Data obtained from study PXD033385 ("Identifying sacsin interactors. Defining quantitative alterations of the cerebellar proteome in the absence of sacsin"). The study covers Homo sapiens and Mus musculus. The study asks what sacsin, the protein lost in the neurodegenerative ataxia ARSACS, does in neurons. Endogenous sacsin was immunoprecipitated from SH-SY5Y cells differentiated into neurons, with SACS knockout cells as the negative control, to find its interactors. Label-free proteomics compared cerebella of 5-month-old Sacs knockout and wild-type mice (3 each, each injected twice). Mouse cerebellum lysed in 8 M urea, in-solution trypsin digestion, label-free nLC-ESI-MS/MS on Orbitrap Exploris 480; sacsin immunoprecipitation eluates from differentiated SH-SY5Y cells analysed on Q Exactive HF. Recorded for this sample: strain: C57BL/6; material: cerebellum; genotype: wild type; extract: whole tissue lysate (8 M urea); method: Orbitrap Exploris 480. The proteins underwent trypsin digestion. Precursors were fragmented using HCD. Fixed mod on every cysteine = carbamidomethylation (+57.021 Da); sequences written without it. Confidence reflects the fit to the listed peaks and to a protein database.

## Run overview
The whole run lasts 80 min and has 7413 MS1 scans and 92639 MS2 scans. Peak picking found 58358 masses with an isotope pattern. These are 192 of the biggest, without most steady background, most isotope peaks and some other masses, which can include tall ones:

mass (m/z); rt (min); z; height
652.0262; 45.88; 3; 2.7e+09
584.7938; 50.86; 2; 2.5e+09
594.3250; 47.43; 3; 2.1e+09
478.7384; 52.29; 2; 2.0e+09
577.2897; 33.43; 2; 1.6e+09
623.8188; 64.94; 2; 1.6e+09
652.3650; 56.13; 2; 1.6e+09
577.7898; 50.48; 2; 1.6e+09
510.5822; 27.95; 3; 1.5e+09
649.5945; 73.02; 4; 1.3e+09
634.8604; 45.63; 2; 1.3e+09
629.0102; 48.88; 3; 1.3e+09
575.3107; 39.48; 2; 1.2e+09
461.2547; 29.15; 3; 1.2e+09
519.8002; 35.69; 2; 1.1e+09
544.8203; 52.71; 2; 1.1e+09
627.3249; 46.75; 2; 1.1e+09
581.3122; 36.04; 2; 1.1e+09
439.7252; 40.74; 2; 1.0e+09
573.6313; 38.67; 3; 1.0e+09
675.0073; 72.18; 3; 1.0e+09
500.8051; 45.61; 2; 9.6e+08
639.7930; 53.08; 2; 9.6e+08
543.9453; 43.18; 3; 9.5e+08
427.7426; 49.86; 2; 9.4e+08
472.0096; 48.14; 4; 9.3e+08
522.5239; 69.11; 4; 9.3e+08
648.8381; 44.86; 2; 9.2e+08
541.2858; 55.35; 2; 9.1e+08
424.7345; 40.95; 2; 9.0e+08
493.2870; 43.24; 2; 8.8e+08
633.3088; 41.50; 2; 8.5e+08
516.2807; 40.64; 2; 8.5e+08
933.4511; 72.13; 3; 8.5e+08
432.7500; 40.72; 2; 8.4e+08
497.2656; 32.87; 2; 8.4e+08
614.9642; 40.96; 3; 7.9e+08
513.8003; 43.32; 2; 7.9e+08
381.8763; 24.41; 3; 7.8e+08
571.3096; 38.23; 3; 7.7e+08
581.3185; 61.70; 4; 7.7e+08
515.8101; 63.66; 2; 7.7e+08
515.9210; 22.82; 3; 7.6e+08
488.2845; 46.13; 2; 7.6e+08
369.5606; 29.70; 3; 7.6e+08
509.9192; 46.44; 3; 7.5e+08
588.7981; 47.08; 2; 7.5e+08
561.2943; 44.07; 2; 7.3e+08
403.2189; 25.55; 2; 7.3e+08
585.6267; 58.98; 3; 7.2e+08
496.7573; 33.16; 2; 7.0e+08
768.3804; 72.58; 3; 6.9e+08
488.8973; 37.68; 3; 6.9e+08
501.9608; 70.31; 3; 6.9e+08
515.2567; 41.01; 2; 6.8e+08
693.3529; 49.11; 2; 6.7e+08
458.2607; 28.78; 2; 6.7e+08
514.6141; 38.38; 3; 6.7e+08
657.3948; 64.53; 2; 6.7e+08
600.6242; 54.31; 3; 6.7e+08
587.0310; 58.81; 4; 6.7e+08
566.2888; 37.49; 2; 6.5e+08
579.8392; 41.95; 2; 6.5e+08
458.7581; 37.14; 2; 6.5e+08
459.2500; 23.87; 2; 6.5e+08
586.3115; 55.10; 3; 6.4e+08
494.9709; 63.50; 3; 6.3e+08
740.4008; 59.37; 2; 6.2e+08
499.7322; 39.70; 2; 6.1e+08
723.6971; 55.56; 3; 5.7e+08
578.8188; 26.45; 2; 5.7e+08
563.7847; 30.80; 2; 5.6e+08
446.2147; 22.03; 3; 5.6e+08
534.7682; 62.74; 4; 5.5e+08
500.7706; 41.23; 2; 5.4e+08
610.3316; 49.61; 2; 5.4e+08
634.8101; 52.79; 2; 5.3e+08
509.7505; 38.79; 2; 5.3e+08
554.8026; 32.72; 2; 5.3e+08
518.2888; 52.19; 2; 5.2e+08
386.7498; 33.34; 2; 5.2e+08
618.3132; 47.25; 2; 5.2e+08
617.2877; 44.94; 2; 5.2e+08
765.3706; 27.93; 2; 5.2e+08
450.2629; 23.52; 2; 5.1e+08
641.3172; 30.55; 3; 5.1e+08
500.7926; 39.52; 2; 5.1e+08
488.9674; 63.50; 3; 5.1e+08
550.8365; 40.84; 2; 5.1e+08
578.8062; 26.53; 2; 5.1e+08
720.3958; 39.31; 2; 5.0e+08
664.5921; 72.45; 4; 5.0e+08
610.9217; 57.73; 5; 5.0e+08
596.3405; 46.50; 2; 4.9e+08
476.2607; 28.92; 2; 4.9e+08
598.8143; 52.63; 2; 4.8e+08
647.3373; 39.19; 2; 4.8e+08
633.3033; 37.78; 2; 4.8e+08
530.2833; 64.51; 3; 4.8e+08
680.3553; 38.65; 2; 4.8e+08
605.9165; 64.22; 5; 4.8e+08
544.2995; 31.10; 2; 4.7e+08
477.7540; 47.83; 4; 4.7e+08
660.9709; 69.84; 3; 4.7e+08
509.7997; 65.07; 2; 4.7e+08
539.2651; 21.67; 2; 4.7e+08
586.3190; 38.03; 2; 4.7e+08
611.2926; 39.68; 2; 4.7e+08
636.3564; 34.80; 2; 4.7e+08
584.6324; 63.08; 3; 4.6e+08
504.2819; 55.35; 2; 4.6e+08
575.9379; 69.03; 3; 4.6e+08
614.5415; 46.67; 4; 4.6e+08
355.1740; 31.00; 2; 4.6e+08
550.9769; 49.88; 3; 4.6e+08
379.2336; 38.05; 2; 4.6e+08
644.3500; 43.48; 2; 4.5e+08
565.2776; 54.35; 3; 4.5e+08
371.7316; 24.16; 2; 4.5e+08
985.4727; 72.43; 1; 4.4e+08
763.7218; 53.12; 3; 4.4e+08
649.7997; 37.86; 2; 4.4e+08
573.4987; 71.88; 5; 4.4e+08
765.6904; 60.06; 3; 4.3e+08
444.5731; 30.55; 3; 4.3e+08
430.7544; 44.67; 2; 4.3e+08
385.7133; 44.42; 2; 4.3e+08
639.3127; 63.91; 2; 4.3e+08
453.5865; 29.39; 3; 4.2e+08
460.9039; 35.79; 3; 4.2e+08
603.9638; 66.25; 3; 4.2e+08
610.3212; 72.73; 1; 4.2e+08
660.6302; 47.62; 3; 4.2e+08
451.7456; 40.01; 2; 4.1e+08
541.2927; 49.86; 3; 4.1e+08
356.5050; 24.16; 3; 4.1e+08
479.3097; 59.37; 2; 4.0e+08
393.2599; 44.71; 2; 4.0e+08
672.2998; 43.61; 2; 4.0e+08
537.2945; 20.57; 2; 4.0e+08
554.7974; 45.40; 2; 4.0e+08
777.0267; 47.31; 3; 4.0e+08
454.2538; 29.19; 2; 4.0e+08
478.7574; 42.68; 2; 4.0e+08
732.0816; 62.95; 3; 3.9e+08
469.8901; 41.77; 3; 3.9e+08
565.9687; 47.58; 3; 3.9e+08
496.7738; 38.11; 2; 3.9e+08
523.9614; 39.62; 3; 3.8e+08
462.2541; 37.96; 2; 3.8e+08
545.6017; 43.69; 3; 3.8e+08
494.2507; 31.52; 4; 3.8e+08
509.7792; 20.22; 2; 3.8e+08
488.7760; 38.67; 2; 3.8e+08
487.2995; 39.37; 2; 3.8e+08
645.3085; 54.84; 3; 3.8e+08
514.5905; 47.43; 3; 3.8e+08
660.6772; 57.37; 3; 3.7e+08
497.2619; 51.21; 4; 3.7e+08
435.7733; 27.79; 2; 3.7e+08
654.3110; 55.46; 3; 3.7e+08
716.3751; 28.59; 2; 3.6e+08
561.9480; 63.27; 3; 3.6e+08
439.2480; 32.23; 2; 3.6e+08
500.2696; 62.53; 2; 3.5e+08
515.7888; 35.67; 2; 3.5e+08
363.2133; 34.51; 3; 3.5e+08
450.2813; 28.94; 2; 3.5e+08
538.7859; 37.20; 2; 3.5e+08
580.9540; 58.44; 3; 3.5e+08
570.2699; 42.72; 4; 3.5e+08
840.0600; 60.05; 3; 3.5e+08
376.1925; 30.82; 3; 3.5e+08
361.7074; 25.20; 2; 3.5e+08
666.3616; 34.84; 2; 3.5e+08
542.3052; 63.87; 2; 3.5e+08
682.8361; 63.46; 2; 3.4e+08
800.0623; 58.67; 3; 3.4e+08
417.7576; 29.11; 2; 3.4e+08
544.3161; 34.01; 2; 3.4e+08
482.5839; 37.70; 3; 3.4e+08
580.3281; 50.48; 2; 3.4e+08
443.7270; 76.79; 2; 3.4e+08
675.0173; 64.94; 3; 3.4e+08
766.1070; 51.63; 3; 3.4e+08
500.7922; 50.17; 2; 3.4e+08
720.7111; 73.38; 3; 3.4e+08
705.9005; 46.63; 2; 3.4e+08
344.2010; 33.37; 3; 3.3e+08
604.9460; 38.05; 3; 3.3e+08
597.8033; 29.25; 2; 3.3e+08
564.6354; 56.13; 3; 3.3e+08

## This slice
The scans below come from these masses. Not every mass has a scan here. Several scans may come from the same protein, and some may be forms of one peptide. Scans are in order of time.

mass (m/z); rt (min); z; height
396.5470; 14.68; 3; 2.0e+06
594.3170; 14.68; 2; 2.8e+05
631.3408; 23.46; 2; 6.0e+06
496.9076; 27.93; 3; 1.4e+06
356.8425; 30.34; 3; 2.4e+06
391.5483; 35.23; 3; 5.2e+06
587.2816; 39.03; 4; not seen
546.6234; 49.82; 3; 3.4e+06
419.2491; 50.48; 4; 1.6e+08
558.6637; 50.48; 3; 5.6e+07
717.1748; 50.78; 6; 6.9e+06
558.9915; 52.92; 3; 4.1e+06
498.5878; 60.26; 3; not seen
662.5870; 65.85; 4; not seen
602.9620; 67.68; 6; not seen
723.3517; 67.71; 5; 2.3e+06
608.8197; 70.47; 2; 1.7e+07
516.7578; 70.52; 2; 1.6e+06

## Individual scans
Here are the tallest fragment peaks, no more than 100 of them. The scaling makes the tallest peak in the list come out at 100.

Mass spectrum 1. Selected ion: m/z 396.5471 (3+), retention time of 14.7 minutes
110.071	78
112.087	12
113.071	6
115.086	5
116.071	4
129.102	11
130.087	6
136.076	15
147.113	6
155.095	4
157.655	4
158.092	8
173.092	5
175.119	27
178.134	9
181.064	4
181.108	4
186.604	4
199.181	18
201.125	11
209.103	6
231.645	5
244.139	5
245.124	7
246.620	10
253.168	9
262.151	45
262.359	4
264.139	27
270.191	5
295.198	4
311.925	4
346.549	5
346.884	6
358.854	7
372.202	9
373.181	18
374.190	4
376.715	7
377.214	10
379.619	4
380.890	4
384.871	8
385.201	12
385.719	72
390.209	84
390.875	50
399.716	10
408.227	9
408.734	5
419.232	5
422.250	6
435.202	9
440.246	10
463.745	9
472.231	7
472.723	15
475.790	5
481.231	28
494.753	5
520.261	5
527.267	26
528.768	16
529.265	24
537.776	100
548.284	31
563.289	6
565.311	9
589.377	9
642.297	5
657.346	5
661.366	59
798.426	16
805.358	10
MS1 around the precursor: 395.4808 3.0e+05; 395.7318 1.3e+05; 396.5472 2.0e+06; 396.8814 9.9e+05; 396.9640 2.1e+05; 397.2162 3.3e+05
Fragment annotation: 175.119 (y1 +R) | 262.151 (y2 +S) | 390.209 (y3 +Q) | 527.267 (y4 +H) | 264.139 (y4 2+) | 642.297 (y5 +D) | 805.358 (y6 +Y) | 481.231 (y7 2+ +R) | 537.776 (y8 2+ +L) | 358.854 (y8 3+) | 661.366 (b5) | 798.426 (b6 +H) | 399.716 (b6 2+) | 463.745 (b7 2+ +Q) | 158.092 (y1-NH3) | 244.139 (y2-H2O) | 245.124 (y2-NH3) | 372.202 (y3-H2O) | 373.181 (y3-NH3) | 186.604 (y3-H2O 2+) | 472.231 (y7-H2O 2+) | 472.723 (y7-NH3 2+) | 528.768 (y8-H2O 2+) | 529.265 (y8-NH3 2+) | 199.181 (a2) | 390.875 (precursor-NH3 3+) | 270.191 (internal LR) | 548.284 (internal LRYD) | 110.071 (H immonium) | 112.087 (R-NH3 immonium) | 136.076 (Y immonium)
Ranking:
- LLRYDHQSR [0.99]
From: Casein kinase II subunit alpha (Csnk2a1, Q60737) (or a close relative)

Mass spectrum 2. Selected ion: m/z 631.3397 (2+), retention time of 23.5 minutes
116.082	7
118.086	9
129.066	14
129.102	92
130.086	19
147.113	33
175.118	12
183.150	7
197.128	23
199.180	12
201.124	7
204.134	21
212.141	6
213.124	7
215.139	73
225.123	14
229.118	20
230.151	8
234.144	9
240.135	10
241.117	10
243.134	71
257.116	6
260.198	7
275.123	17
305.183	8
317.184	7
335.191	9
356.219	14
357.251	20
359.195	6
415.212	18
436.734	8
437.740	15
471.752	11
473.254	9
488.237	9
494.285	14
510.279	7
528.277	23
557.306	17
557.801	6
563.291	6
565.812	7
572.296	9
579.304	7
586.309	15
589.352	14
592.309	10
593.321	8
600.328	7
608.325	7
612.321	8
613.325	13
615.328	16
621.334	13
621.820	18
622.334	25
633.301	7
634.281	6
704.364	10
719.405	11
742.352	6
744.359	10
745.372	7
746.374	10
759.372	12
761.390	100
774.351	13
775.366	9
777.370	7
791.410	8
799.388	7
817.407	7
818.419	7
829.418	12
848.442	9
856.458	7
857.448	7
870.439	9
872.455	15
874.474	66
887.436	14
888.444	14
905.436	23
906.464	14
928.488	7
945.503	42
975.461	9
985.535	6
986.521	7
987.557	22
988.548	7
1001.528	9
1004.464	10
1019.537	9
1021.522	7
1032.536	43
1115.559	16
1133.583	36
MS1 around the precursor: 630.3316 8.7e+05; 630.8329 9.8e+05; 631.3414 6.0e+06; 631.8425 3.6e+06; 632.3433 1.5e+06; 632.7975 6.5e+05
Fragment annotation: 147.113 (y1 +K) | 260.198 (y2 +L) | 357.251 (y3 +P) | 719.405 (y6 +FSQ) | 848.442 (y7 +E) | 945.503 (y8 +P) | 473.254 (y8 2+) | 1032.536 (y9 +S) | 1133.583 (y10 +T) | 230.151 (b2 +KT) | 317.184 (b3 +S) | 777.370 (b7) | 905.436 (b8 +Q) | 1115.559 (b10 +PL) | 129.102 (y1-H2O) | 130.086 (y1-NH3) | 928.488 (y8-NH3) | 212.141 (b2-H2O) | 213.124 (b2-NH3) | 759.372 (b7-H2O) | 887.436 (b8-H2O) | 622.334 (precursor-H2O 2+) | 888.444 (b8-H2O M+1)
Ranking:
- KTSPEFSQPLK [0.99]
From: Thioredoxin-related transmembrane protein 1 (Tmx1, Q8VBT0)

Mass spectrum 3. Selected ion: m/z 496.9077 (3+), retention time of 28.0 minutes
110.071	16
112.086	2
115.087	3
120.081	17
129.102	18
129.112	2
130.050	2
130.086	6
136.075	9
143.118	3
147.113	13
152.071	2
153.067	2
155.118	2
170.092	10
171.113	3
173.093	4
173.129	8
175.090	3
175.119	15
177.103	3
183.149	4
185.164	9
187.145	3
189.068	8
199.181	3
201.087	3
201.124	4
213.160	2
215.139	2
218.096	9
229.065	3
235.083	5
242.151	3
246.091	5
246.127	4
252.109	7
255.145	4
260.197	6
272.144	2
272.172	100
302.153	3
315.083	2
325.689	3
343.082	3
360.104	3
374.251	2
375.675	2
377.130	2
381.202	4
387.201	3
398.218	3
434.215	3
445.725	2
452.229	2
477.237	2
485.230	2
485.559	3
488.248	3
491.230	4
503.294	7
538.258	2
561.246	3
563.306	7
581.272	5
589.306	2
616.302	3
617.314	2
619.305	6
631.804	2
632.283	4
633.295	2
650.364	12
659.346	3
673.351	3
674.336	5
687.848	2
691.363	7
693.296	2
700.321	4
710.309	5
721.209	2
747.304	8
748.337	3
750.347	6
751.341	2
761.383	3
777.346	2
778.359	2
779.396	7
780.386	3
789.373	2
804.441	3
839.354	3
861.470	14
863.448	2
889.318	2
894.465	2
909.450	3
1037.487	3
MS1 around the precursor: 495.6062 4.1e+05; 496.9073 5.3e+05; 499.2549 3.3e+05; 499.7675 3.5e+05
Fragment annotation: 147.113 (y1 +K) | 374.251 (y3 +RA) | 503.294 (y4 +E) | 650.364 (y5 +F) | 325.689 (y5 2+) | 779.396 (y6 +E) | 1037.487 (y8 +EE) | 619.305 (y10 2+ +SL) | 687.848 (y11 2+ +H) | 252.109 (b2 +NH) | 452.229 (b4 +SL) | 581.272 (b5 +E) | 710.309 (b6 +E) | 839.354 (b7 +E) | 129.102 (y1-H2O) | 130.086 (y1-NH3) | 201.124 (y2-NH3) | 761.383 (y6-H2O) | 381.202 (y6-H2O 2+) | 445.725 (y7-H2O 2+) | 235.083 (b2-NH3) | 434.215 (b4-H2O) | 693.296 (b6-NH3) | 491.230 (precursor-NH3 3+) | 110.071 (H immonium) | 112.086 (R-NH3 immonium) | 120.081 (F immonium) | 129.112 (R immonium)
Ranking:
- NHSLEEEFERAK [0.99]
From: PEX5-related protein (Pex5l, Q8C437)

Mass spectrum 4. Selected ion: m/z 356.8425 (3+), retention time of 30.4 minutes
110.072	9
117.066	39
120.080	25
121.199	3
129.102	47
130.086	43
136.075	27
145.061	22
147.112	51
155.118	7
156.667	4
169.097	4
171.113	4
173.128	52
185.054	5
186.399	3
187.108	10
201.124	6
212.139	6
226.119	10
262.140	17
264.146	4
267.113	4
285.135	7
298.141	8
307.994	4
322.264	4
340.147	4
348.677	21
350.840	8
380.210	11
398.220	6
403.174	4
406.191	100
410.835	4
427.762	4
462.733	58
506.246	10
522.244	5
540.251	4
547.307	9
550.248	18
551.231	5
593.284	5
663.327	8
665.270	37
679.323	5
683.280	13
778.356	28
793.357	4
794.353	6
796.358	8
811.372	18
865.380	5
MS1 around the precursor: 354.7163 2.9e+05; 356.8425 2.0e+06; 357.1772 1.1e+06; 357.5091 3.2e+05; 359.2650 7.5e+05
Fragment annotation: 147.112 (y1 +K) | 262.140 (y2 +D) | 540.251 (y4 +MF) | 348.677 (y5 2+ +R) | 811.372 (y6 +D) | 406.191 (y6 2+) | 462.733 (y7 2+ +I) | 506.246 (y8 2+ +S) | 145.061 (b2 +GS) | 129.102 (y1-H2O) | 130.086 (y1-NH3) | 522.244 (y4-H2O) | 679.323 (y5-NH3) | 793.357 (y6-H2O) | 794.353 (y6-NH3) | 117.066 (a2) | 350.840 (precursor-H2O 3+) | 173.128 (internal SI-CO) | 201.124 (internal SI) | 403.174 (internal DRM) | 120.080 (F immonium)
Ranking:
- GSIDRMFDK [0.99]
From: AP-3 complex subunit delta-1 (Ap3d1, O54774)

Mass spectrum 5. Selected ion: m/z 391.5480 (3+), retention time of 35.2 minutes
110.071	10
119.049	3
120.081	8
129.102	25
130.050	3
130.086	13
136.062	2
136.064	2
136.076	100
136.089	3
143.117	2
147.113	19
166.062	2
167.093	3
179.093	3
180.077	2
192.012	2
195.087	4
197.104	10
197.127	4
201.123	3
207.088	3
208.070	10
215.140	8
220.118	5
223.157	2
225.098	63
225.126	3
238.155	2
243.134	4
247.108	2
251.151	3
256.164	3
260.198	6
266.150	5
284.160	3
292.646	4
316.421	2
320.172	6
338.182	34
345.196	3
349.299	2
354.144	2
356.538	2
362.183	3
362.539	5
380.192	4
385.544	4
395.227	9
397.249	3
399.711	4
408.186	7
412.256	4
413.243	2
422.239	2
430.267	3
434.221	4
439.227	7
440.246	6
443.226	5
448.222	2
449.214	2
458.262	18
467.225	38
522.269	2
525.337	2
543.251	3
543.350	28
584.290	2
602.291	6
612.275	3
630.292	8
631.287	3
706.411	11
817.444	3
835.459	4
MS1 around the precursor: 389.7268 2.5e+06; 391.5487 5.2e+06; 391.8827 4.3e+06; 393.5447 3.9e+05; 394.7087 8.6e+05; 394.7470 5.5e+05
Fragment annotation: 147.113 (y1 +K) | 260.198 (y2 +L) | 430.267 (y4 +ST[-18.0106]) | 543.350 (y5 +L) | 706.411 (y6 +Y) | 835.459 (y7 +E) | 362.539 (y9 3+ +HL) | 225.098 (b2 +SH) | 338.182 (b3 +L) | 467.225 (b4 +E) | 630.292 (b5 +Y) | 129.102 (y1-H2O) | 130.086 (y1-NH3) | 412.256 (y4-H2O) | 413.243 (y4-NH3) | 525.337 (y5-H2O) | 345.196 (y6-NH3 2+) | 817.444 (y7-H2O) | 207.088 (b2-H2O) | 320.172 (b3-H2O) | 449.214 (b4-H2O) | 612.275 (b5-H2O) | 448.222 (b8-H2O 2+) | 197.104 (a2) | 439.227 (a4) | 602.291 (a5) | 385.544 (precursor-H2O 3+) | 197.127 (internal T[-18.0106]L) | 201.123 (internal LS) | 215.140 (internal LE-CO) | 223.157 (internal HL-CO) | 243.134 (internal LE) | 251.151 (internal HL) | 266.150 (internal LST[-18.0106]-H2O) | 284.160 (internal LST[-18.0106]) | 362.183 (internal HLE-H2O) | 380.192 (internal HLE) | 110.071 (H immonium) | 136.076 (Y immonium)
Ranking:
- SHLEYLST[-18.0106]LK [0.60]
- SHLEYLS[-18.0106]TLK [0.30]
From: Amino acid transporter heavy chain SLC3A2 (Slc3a2, P10852)

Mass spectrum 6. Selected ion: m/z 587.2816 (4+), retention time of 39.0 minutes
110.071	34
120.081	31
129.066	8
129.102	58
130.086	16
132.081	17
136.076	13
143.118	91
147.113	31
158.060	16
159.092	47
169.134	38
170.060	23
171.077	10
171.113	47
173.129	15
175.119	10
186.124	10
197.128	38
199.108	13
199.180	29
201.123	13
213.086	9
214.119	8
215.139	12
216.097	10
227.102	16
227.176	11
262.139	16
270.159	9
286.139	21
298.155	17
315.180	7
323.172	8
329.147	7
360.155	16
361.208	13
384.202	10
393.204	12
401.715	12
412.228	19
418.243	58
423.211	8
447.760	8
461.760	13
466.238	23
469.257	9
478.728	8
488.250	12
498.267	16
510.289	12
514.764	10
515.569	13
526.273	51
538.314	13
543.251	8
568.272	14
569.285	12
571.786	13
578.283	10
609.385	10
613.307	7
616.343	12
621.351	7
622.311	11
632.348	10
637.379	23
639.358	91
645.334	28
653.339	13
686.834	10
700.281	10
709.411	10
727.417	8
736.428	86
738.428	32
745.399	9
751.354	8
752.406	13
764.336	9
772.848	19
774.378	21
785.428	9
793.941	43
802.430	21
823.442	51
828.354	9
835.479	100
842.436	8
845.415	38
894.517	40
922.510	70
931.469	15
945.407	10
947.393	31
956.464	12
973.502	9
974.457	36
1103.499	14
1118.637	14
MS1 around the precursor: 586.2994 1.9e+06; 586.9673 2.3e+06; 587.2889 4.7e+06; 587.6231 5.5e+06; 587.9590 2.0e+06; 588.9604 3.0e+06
Fragment annotation: 147.113 (y1 +K) | 262.139 (y2 +D) | 361.208 (y3 +V) | 498.267 (y4 +H) | 645.334 (y5 +F) | 323.172 (y5 2+) | 774.378 (y6 +E) | 845.415 (y7 +A) | 423.211 (y7 2+) | 974.457 (y8 +E) | 1103.499 (y9 +E) | 772.848 (y13 2+) | 515.569 (y13 3+) | 315.180 (b2 +WK) | 802.430 (b6) | 401.715 (b6 2+) | 514.764 (b8 2+ +PE) | 571.786 (b9 2+ +N) | 622.311 (b10 2+ +T) | 686.834 (b11 2+ +E) | 751.354 (b12 2+ +E) | 129.102 (y1-H2O) | 130.086 (y1-NH3) | 478.728 (y8-H2O 2+) | 543.251 (y9-H2O 2+) | 764.336 (y13-NH3 2+) | 298.155 (b2-NH3) | 393.204 (b6-NH3 2+) | 613.307 (b10-H2O 2+) | 360.155 (internal PFD) | 384.202 (internal FHV) | 488.250 (internal KPFD) | 700.281 (internal PENTEE) | 110.071 (H immonium) | 120.081 (F immonium) | 159.092 (W immonium)
Ranking:
- WKKPFDPENTEEAEFHVDK [0.98]
From: Alpha-1-antitrypsin 1-2 (Serpina1b, P22599)
Looks chimeric with: GLDPARVNVPVIGGHAGK [z=3] - 171.113 (b2) | 286.139 (b3) | 412.228 (y4) | 526.273 (y6) | 639.358 (y7) | 738.428 (y8) | 823.442 (b8) | 835.479 (y9) | 922.510 (b9) | 1118.637 (b11)

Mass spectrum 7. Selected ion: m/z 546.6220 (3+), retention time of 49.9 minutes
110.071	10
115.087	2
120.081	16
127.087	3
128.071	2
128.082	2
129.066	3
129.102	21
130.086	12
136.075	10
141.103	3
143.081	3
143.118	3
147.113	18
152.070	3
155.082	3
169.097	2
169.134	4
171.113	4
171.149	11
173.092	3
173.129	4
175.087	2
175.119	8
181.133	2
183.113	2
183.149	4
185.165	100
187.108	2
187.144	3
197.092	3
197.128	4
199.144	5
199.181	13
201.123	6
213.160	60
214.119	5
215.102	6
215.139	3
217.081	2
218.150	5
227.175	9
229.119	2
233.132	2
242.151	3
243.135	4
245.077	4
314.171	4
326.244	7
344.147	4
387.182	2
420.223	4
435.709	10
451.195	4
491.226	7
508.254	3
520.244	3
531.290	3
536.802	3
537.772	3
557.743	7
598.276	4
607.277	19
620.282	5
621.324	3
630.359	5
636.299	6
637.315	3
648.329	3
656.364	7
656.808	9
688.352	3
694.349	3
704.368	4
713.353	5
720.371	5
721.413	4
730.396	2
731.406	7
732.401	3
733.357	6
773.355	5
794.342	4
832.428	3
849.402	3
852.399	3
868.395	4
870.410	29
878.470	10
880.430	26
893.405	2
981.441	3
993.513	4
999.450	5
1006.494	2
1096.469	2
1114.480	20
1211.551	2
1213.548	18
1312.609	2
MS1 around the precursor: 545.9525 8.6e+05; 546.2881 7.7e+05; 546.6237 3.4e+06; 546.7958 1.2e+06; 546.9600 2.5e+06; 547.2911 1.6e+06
Fragment annotation: 147.113 (y1 +K) | 218.150 (y2 +A) | 420.223 (y3 +W[+15.9949]) | 636.299 (y5 +TD) | 773.355 (y6 +H) | 387.182 (y6 2+) | 870.410 (y7 +P) | 435.709 (y7 2+) | 999.450 (y8 +E) | 1114.480 (y9 +D) | 557.743 (y9 2+) | 1213.548 (y10 +V) | 607.277 (y10 2+) | 1312.609 (y11 +V) | 656.808 (y11 2+) | 713.353 (y12 2+ +L) | 213.160 (b2 +VL) | 326.244 (b3 +L) | 129.102 (y1-H2O) | 130.086 (y1-NH3) | 201.123 (y2-NH3) | 852.399 (y7-H2O) | 981.441 (y8-H2O) | 491.226 (y8-H2O 2+) | 1096.469 (y9-H2O) | 598.276 (y10-H2O 2+) | 185.165 (a2) | 171.149 (internal VV-CO) | 187.108 (internal VD-CO) | 199.144 (internal VV) | 199.181 (internal LL-CO) | 215.102 (internal VD) | 217.081 (internal TD) | 227.175 (internal LL) | 245.077 (internal DE) | 314.171 (internal VVD) | 344.147 (internal VDE) | 451.195 (internal PHTD) | 110.071 (H immonium)
Ranking:
- VLLVVDEPHTDW[+15.9949]AK [0.90]
From: Synapsin-2 (Syn2, Q64332)

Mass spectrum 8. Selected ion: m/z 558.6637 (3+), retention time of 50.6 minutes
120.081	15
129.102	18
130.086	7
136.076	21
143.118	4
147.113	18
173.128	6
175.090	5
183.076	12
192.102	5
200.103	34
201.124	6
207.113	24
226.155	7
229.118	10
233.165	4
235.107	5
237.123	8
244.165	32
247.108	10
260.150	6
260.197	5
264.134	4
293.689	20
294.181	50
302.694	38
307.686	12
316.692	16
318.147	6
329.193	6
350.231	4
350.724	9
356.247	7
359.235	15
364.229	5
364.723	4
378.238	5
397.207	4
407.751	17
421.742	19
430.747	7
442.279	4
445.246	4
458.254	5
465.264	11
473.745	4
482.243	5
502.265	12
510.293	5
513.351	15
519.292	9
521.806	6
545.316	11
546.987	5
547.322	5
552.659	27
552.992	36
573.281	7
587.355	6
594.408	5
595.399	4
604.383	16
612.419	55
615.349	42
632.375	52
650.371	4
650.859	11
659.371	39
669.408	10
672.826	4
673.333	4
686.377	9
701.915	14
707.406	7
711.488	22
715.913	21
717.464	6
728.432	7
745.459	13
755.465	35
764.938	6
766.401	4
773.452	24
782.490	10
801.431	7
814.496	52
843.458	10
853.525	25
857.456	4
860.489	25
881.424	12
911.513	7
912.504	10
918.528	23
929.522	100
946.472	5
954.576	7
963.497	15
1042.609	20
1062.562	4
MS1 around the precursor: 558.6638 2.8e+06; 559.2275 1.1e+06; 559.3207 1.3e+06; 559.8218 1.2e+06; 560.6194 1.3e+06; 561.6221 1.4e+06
Fragment annotation: 147.113 (y1 +K) | 244.165 (y2 +P) | 860.489 (y7) | 430.747 (y7 2+) | 707.406 (y12 2+) | 545.316 (b4) | 814.496 (b7 +VIG) | 407.751 (b7 2+) | 715.913 (b12 2+) | 129.102 (y1-H2O) | 130.086 (y1-NH3) | 226.155 (y2-H2O) | 615.349 (y5-H2O) | 843.458 (y7-NH3) | 421.742 (y7-H2O 2+) | 233.165 (a2) | 552.659 (precursor-H2O 3+) | 552.992 (precursor-NH3 3+) | 120.081 (F immonium)
Ranking:
- LFQRVIGINELFPK [0.90]
From: Isoform 4 of Protein FAM135A (FAM135A, Q9P2D6-4, Homo sapiens)

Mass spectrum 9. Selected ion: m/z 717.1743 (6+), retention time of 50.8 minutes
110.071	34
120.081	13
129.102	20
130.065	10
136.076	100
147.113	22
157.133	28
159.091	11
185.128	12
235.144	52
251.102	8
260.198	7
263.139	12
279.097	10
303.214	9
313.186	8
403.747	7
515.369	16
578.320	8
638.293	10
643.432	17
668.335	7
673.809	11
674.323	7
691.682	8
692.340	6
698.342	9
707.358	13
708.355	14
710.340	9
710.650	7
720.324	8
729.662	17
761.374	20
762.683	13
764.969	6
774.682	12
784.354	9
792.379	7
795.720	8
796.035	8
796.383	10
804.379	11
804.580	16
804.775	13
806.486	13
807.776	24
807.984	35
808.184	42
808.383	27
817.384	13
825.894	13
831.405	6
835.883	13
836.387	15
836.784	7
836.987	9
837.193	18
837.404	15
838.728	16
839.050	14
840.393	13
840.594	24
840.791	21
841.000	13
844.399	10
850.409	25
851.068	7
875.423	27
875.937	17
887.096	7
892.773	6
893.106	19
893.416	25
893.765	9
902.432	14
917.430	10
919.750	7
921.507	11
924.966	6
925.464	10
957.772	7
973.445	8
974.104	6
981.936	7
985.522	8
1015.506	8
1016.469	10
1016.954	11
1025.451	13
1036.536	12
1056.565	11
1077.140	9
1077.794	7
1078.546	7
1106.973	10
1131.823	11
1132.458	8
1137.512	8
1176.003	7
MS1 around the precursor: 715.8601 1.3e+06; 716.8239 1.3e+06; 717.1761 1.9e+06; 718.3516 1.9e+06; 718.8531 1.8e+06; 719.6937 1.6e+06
Fragment annotation: 147.113 (y1 +K) | 303.214 (y2 +R) | 515.369 (y4 +LV) | 643.432 (y5 +Q) | 806.486 (y6 +Y) | 403.747 (y6 2+) | 921.507 (y7 +D) | 1036.536 (y8 +D) | 668.335 (y11 2+ +GNQ) | 761.374 (y12 2+ +W) | 825.894 (y13 2+ +E) | 875.423 (y14 2+ +V) | 924.966 (y15 2+ +V) | 691.682 (y17 3+ +SH) | 263.139 (b2 +VY) | 129.102 (y1-H2O) | 817.384 (y13-NH3 2+) | 674.323 (b6-H2O) | 235.144 (a2) | 110.071 (H immonium) | 136.076 (Y immonium) | 159.091 (W immonium) | 925.464 (y15 2+ M+1)
Ranking:
- VYTDVNTHRPREYWDYESHVVEWGNQDDYQLVRK as its M+1 isotope [0.85]
- VYTDVN[+0.9840]THRPREYWDYESHVVEWGNQDDYQLVRK [0.05]
From: Casein kinase II subunit alpha (Csnk2a1, Q60737) (or a close relative)

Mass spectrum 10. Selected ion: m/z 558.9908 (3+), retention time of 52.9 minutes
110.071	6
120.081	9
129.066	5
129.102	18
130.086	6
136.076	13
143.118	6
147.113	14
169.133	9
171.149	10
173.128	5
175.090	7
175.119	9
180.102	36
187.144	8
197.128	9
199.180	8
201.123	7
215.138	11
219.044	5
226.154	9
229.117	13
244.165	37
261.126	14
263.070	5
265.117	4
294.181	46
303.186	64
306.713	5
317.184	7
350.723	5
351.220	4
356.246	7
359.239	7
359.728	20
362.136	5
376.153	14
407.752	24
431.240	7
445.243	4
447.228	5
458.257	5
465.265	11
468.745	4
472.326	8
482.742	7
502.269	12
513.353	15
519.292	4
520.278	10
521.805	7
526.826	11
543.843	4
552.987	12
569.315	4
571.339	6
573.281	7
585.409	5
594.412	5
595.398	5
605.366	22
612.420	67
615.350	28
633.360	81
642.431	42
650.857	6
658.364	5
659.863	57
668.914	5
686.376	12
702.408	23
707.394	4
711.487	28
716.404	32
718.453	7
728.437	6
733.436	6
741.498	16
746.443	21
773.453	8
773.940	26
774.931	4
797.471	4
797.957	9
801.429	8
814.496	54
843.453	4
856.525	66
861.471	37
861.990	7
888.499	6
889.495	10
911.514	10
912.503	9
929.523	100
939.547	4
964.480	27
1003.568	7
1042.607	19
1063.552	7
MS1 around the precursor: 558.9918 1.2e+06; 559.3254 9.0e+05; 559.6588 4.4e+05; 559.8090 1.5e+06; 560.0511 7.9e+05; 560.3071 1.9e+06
Fragment annotation: 147.113 (y1 +K) | 244.165 (y2 +P) | 633.360 (y5 +ELF) | 317.184 (y5 2+) | 746.443 (y6 +I) | 861.471 (y7 +N[+0.9840]) | 431.240 (y7 2+) | 814.496 (b7) | 407.752 (b7 2+) | 929.523 (b8 +N[+0.9840]) | 465.265 (b8 2+) | 1042.607 (b9 +I) | 521.805 (b9 2+) | 716.404 (b12 2+ +ELF) | 129.102 (y1-H2O) | 130.086 (y1-NH3) | 226.154 (y2-H2O) | 615.350 (y5-H2O) | 728.437 (y6-H2O) | 843.453 (y7-H2O) | 797.471 (b7-NH3) | 911.514 (b8-H2O) | 707.394 (b12-H2O 2+) | 552.987 (precursor-H2O 3+) | 120.081 (F immonium)
Ranking:
- LFQRVIGN[+0.9840]IELFPK [0.20]
- LFQRVIGIN[+0.9840]ELFPK [0.15]
- none of these [0.65]

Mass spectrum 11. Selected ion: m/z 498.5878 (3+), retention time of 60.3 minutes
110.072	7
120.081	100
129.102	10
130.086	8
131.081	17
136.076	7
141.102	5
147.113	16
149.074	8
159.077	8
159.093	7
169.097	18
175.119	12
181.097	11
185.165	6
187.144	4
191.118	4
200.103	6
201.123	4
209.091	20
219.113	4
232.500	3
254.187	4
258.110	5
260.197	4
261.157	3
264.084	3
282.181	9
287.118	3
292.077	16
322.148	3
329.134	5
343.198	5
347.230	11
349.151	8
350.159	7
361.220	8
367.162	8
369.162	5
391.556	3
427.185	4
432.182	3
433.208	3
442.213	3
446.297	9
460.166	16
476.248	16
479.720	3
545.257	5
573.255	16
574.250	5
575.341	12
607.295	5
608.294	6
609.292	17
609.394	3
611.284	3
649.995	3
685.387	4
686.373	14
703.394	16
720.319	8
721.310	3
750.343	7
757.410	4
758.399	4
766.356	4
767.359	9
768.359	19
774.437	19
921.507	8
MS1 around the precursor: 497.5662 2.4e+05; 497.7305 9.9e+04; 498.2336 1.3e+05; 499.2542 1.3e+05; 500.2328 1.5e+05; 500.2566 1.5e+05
Fragment annotation: 147.113 (y1 +K) | 260.197 (y2 +L) | 347.230 (y3 +S) | 446.297 (y4 +V) | 575.341 (y5 +E) | 703.394 (y6 +Q) | 774.437 (y7 +A) | 921.507 (y8 +F) | 292.077 (b2 +MC) | 460.166 (b4 +PA) | 573.255 (b5 +I) | 720.319 (b6 +F) | 129.102 (y1-H2O) | 130.086 (y1-NH3) | 685.387 (y6-H2O) | 686.373 (y6-NH3) | 343.198 (y6-H2O 2+) | 757.410 (y7-NH3) | 264.084 (a2) | 545.257 (a5) | 141.102 (internal PA-CO) | 169.097 (internal PA) | 191.118 (internal FA-CO) | 200.103 (internal AQ) | 201.123 (internal SL) | 219.113 (internal FA) | 258.110 (internal QE) | 282.181 (internal PAI) | 442.213 (internal CPAI) | 120.081 (F immonium)
Ranking:
- MCPAIFAQEVSLK [0.99]
From: PI-PLC X domain-containing protein 3 (Plcxd3, Q8BLJ3)

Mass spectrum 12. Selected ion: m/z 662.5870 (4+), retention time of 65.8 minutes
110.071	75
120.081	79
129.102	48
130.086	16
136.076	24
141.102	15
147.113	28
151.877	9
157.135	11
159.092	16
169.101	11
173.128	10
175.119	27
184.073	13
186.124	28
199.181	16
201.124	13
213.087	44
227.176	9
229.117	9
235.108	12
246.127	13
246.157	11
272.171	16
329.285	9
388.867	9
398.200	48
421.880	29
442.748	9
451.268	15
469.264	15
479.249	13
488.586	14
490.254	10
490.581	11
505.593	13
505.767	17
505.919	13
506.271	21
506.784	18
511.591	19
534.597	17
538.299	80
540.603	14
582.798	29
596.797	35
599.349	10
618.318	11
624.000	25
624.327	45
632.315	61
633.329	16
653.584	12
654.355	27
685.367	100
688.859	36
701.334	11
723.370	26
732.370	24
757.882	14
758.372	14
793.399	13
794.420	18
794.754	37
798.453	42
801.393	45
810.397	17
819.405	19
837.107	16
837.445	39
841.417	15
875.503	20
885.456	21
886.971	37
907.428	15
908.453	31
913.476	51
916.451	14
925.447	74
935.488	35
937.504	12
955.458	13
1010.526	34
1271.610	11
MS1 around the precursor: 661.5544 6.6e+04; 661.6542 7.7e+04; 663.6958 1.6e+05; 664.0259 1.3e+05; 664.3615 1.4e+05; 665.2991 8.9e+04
Fragment annotation: 175.119 (y1 +R) | 451.268 (y3 +YI) | 538.299 (y4 +S) | 685.367 (y5 +F) | 798.453 (y6 +L) | 913.476 (y7 +D) | 1010.526 (y8 +P) | 505.767 (y8 2+) | 1271.610 (y11 +SSS) | 599.349 (b5) | 908.453 (b8 +HGD) | 596.797 (b10 2+ +FH) | 398.200 (b10 3+) | 632.315 (b11 2+ +A) | 421.880 (b11 3+) | 688.859 (b12 2+ +L) | 732.370 (b13 2+ +S) | 488.586 (b13 3+) | 819.405 (b15 2+ +SS) | 925.447 (b17 2+ +PD) | 723.370 (b13-H2O 2+) | 810.397 (b15-H2O 2+) | 916.451 (b17-H2O 2+) | 173.128 (internal SL-CO) | 199.181 (internal LL-CO) | 201.124 (internal SL) | 213.087 (internal PD) | 227.176 (internal LL) | 229.117 (internal DL) | 235.108 (internal FS) | 110.071 (H immonium) | 120.081 (F immonium) | 136.076 (Y immonium) | 506.271 (y8 2+ M+1)
Ranking:
- ERSLLHGDFHALSSSPDLFSYIR [0.99]
From: Amino acid transporter heavy chain SLC3A2 (Slc3a2, P10852)

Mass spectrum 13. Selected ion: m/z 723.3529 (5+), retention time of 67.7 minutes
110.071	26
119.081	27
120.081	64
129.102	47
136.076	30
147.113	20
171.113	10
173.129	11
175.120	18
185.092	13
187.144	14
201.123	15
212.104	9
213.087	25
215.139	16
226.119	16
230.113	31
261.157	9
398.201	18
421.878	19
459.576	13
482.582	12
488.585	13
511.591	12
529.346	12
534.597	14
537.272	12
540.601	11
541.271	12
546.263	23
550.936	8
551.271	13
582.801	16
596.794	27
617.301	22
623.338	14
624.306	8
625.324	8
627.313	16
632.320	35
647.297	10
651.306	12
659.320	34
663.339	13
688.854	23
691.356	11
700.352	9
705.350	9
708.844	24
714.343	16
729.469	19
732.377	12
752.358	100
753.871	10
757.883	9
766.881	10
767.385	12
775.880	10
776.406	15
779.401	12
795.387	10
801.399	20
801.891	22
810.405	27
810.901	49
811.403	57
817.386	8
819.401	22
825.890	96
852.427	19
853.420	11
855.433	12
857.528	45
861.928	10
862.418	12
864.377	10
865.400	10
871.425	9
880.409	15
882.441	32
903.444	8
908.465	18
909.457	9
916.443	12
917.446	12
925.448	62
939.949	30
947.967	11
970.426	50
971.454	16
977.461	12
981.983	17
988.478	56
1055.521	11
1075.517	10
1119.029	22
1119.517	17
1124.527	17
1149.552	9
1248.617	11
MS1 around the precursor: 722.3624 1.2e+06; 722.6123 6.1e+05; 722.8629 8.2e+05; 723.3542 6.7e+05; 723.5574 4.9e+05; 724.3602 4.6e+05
Against scan 12, this peptide measures about 965.41 Da heavier. Recurring here: scan 12's b11 2+, b11 3+, b12 2+, b13 2+, b13 3+, b15 2+, b17 2+ and y1. Shifted by that mass, divided by the ion's charge: that scan's y8 2+ to 988.478 (y15 2+ here).
Fragment annotation: 175.120 (y1 +R) | 546.263 (y4 +QNE) | 627.313 (y9 2+) | 708.844 (y10 2+ +Y) | 752.358 (y11 2+ +S) | 825.890 (y12 2+ +F) | 550.936 (y12 3+) | 882.441 (y13 2+ +L) | 939.949 (y14 2+ +D) | 988.478 (y15 2+ +P) | 659.320 (y15 3+) | 1075.517 (y17 2+ +SS) | 1119.029 (y18 2+ +S) | 853.420 (y21 3+ +HAL) | 908.465 (b8) | 1055.521 (b9 +F) | 596.794 (b10 2+ +H) | 398.201 (b10 3+) | 632.320 (b11 2+ +A) | 421.878 (b11 3+) | 688.854 (b12 2+ +L) | 459.576 (b12 3+) | 732.377 (b13 2+ +S) | 488.585 (b13 3+) | 775.880 (b14 2+ +S) | 819.401 (b15 2+ +S) | 925.448 (b17 2+ +PD) | 617.301 (b17 3+) | 981.983 (b18 2+ +L) | 817.386 (y12-NH3 2+) | 776.406 (b7-NH3) | 766.881 (b14-H2O 2+) | 767.385 (b14-NH3 2+) | 810.405 (b15-H2O 2+) | 810.901 (b15-NH3 2+) | 916.443 (b17-H2O 2+) | 173.129 (internal SL-CO) | 185.092 (internal SP) | 201.123 (internal SL) | 213.087 (internal PD) | 110.071 (H immonium) | 120.081 (F immonium) | 136.076 (Y immonium) | 551.271 (y12 3+ M+1) | 811.403 (b15-NH3 2+ M+1)
Ranking:
- ERSLLHGDFHALSSSPDLFSYIRHWDQNER [0.99]
From: Amino acid transporter heavy chain SLC3A2 (Slc3a2, P10852)

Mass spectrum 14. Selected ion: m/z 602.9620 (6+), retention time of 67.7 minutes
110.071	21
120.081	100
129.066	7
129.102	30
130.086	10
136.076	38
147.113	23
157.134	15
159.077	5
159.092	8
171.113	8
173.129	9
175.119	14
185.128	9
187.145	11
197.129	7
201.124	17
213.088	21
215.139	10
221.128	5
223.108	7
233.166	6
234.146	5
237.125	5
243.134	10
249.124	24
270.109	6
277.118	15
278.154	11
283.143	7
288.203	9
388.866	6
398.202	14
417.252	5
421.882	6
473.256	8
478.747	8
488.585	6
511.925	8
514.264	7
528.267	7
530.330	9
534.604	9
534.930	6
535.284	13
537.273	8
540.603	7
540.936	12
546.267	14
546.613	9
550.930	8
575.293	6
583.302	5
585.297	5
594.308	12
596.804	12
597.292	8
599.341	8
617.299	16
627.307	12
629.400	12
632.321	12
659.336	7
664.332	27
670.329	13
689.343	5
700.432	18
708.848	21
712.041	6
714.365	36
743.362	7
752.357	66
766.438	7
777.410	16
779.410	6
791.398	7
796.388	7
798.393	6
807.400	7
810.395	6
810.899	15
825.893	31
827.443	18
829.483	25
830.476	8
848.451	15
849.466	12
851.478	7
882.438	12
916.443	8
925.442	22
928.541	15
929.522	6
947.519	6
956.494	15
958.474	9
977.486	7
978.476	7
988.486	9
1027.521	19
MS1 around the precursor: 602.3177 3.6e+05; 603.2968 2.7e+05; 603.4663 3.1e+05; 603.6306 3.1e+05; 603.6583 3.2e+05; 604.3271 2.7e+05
The same neutral mass as scan 13, in a different charge state and at about the same time. Shared peaks include that scan's y4, y9 2+, y10 2+, y11 2+, y12 2+, y12 3+, y13 2+ and y15 2+.
Fragment annotation: 175.119 (y1 +R) | 546.267 (y4 +QNE) | 627.307 (y9 2+) | 708.848 (y10 2+ +Y) | 752.357 (y11 2+ +S) | 825.893 (y12 2+ +F) | 550.930 (y12 3+) | 882.438 (y13 2+ +L) | 988.486 (y15 2+ +PD) | 540.936 (y27 6+) | 599.341 (b5) | 528.267 (b9 2+) | 596.804 (b10 2+ +H) | 398.202 (b10 3+) | 632.321 (b11 2+ +A) | 421.882 (b11 3+) | 488.585 (b13 3+ +LS) | 546.613 (b15 3+ +SS) | 925.442 (b17 2+ +PD) | 617.299 (b17 3+) | 743.362 (y11-H2O 2+) | 810.395 (b15-H2O 2+) | 810.899 (b15-NH3 2+) | 916.443 (b17-H2O 2+) | 110.071 (H immonium) | 120.081 (F immonium) | 136.076 (Y immonium) | 159.092 (W immonium)
Ranking:
- ERSLLHGDFHALSSSPDLFSYIRHWDQNER [0.90]
From: Amino acid transporter heavy chain SLC3A2 (Slc3a2, P10852)
Looks chimeric with: TIRPMDIEAIEASVMK [z=3] - 147.113 (y1) | 215.139 (b2) | 278.154 (y2) | 664.332 (y6) | 714.365 (b6) | 827.443 (b7) | 956.494 (b8) | 1027.521 (b9)

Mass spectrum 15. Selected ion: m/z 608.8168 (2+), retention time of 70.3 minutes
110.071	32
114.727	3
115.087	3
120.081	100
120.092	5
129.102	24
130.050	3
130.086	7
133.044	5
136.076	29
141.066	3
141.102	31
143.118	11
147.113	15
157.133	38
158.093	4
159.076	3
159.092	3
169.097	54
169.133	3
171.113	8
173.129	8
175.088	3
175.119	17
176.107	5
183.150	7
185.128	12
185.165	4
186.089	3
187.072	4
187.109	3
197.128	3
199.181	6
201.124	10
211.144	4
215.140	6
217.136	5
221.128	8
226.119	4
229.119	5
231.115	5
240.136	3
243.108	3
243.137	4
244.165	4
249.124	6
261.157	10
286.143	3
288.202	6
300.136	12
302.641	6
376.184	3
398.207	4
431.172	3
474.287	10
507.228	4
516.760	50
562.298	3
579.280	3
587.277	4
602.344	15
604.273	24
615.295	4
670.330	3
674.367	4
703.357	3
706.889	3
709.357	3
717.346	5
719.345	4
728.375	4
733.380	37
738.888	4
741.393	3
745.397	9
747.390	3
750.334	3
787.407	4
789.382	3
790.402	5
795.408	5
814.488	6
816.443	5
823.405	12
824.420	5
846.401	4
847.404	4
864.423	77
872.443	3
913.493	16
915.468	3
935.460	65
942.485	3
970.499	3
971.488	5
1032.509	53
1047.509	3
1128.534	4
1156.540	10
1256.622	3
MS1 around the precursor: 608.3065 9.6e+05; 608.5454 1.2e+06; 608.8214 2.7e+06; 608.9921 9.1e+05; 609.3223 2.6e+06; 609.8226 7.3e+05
Fragment annotation: 175.119 (y1 +R) | 288.202 (y2 +I) | 474.287 (y3 +W) | 602.344 (y4 +Q) | 733.380 (y5 +M) | 864.423 (y6 +M) | 935.460 (y7 +A) | 1032.509 (y8 +P) | 516.760 (y8 2+) | 185.128 (b2 +AL) | 615.295 (b6) | 158.093 (y1-NH3) | 847.404 (y6-NH3) | 157.133 (a2) | 300.136 (internal PAM) | 159.092 (W immonium)
Ranking:
- ALPAMMQWIR [0.99]
From: PI-PLC X domain-containing protein 3 (Plcxd3, Q8BLJ3)

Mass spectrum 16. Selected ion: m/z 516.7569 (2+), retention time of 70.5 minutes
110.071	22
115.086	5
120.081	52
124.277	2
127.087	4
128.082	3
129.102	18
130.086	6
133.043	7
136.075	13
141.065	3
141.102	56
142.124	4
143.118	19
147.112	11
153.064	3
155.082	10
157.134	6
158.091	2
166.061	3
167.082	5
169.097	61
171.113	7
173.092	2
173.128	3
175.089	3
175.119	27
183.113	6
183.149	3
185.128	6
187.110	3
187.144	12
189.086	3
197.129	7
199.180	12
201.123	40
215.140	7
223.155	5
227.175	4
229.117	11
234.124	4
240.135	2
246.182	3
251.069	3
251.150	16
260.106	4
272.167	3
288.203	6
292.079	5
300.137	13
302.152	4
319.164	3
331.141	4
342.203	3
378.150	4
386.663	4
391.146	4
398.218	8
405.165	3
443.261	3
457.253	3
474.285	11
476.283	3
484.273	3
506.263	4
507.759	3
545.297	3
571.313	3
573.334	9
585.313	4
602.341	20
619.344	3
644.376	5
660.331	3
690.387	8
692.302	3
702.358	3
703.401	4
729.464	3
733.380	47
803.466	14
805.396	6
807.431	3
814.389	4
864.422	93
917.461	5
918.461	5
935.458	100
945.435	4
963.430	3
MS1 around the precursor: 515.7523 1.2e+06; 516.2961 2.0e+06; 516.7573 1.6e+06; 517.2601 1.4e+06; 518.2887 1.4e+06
Compared with scan 15, this peptide measures about 184.12 Da lighter. The peaks in common include that scan's y1, y2, y3, y4, y5, y6 and y7.
Fragment annotation: 175.119 (y1 +R) | 288.203 (y2 +I) | 474.285 (y3 +W) | 602.341 (y4 +Q) | 733.380 (y5 +M) | 864.422 (y6 +M) | 935.458 (y7 +A) | 169.097 (b2 +PA) | 300.137 (b3 +M) | 158.091 (y1-NH3) | 457.253 (y3-NH3) | 585.313 (y4-NH3) | 141.102 (a2) | 507.759 (precursor-H2O 2+) | 260.106 (internal MQ) | 391.146 (internal MMQ)
Ranking:
- PAMMQWIR [0.99]
From: PI-PLC X domain-containing protein 3 (Plcxd3, Q8BLJ3)

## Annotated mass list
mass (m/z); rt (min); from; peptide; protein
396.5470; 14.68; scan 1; LLRYDHQSR; Csnk2a1 (or a close relative)
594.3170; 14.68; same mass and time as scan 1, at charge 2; LLRYDHQSR; Csnk2a1 (or a close relative)
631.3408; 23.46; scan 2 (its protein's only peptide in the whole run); KTSPEFSQPLK; Tmx1 (rests on one peptide)
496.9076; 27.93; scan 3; NHSLEEEFERAK; Pex5l
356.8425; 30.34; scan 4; GSIDRMFDK; Ap3d1
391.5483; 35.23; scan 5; SHLEYLST[-18.0106]LK (site uncertain); Slc3a2
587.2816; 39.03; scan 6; WKKPFDPENTEEAEFHVDK; Serpina1b
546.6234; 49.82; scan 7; VLLVVDEPHTDW[+15.9949]AK; Syn2
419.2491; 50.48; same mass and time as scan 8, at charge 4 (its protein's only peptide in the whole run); LFQRVIGINELFPK; FAM135A (rests on one peptide)
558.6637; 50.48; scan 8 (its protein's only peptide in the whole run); LFQRVIGINELFPK; FAM135A (rests on one peptide)
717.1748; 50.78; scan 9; VYTDVNTHRPREYWDYESHVVEWGNQDDYQLVRK as its M+1 isotope; Csnk2a1 (or a close relative)
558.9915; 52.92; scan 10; LFQRVIGN[+0.9840]IELFPK (only a guess); -
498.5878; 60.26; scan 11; MCPAIFAQEVSLK; Plcxd3
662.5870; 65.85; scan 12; ERSLLHGDFHALSSSPDLFSYIR; Slc3a2
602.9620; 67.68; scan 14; ERSLLHGDFHALSSSPDLFSYIRHWDQNER; Slc3a2
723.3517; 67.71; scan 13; ERSLLHGDFHALSSSPDLFSYIRHWDQNER; Slc3a2
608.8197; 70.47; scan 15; ALPAMMQWIR; Plcxd3
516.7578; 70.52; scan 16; PAMMQWIR; Plcxd3

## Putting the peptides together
- Scans 1 and 9: 2 peptides of Casein kinase II subunit alpha (Csnk2a1, Q60737). These scans cover residues 11-44 and 304-312 of its 391 residues. Each could also come from a close relative.
- Scans 5, 12, 13 and 14: 3 peptides of Amino acid transporter heavy chain SLC3A2 (Slc3a2, P10852). These scans cover residues 139-148 and 426-455 of its 526 residues.
- Scans 11, 15 and 16: 3 peptides of PI-PLC X domain-containing protein 3 (Plcxd3, Q8BLJ3). These scans cover residues 170-182 and 272-281 of its 321 residues.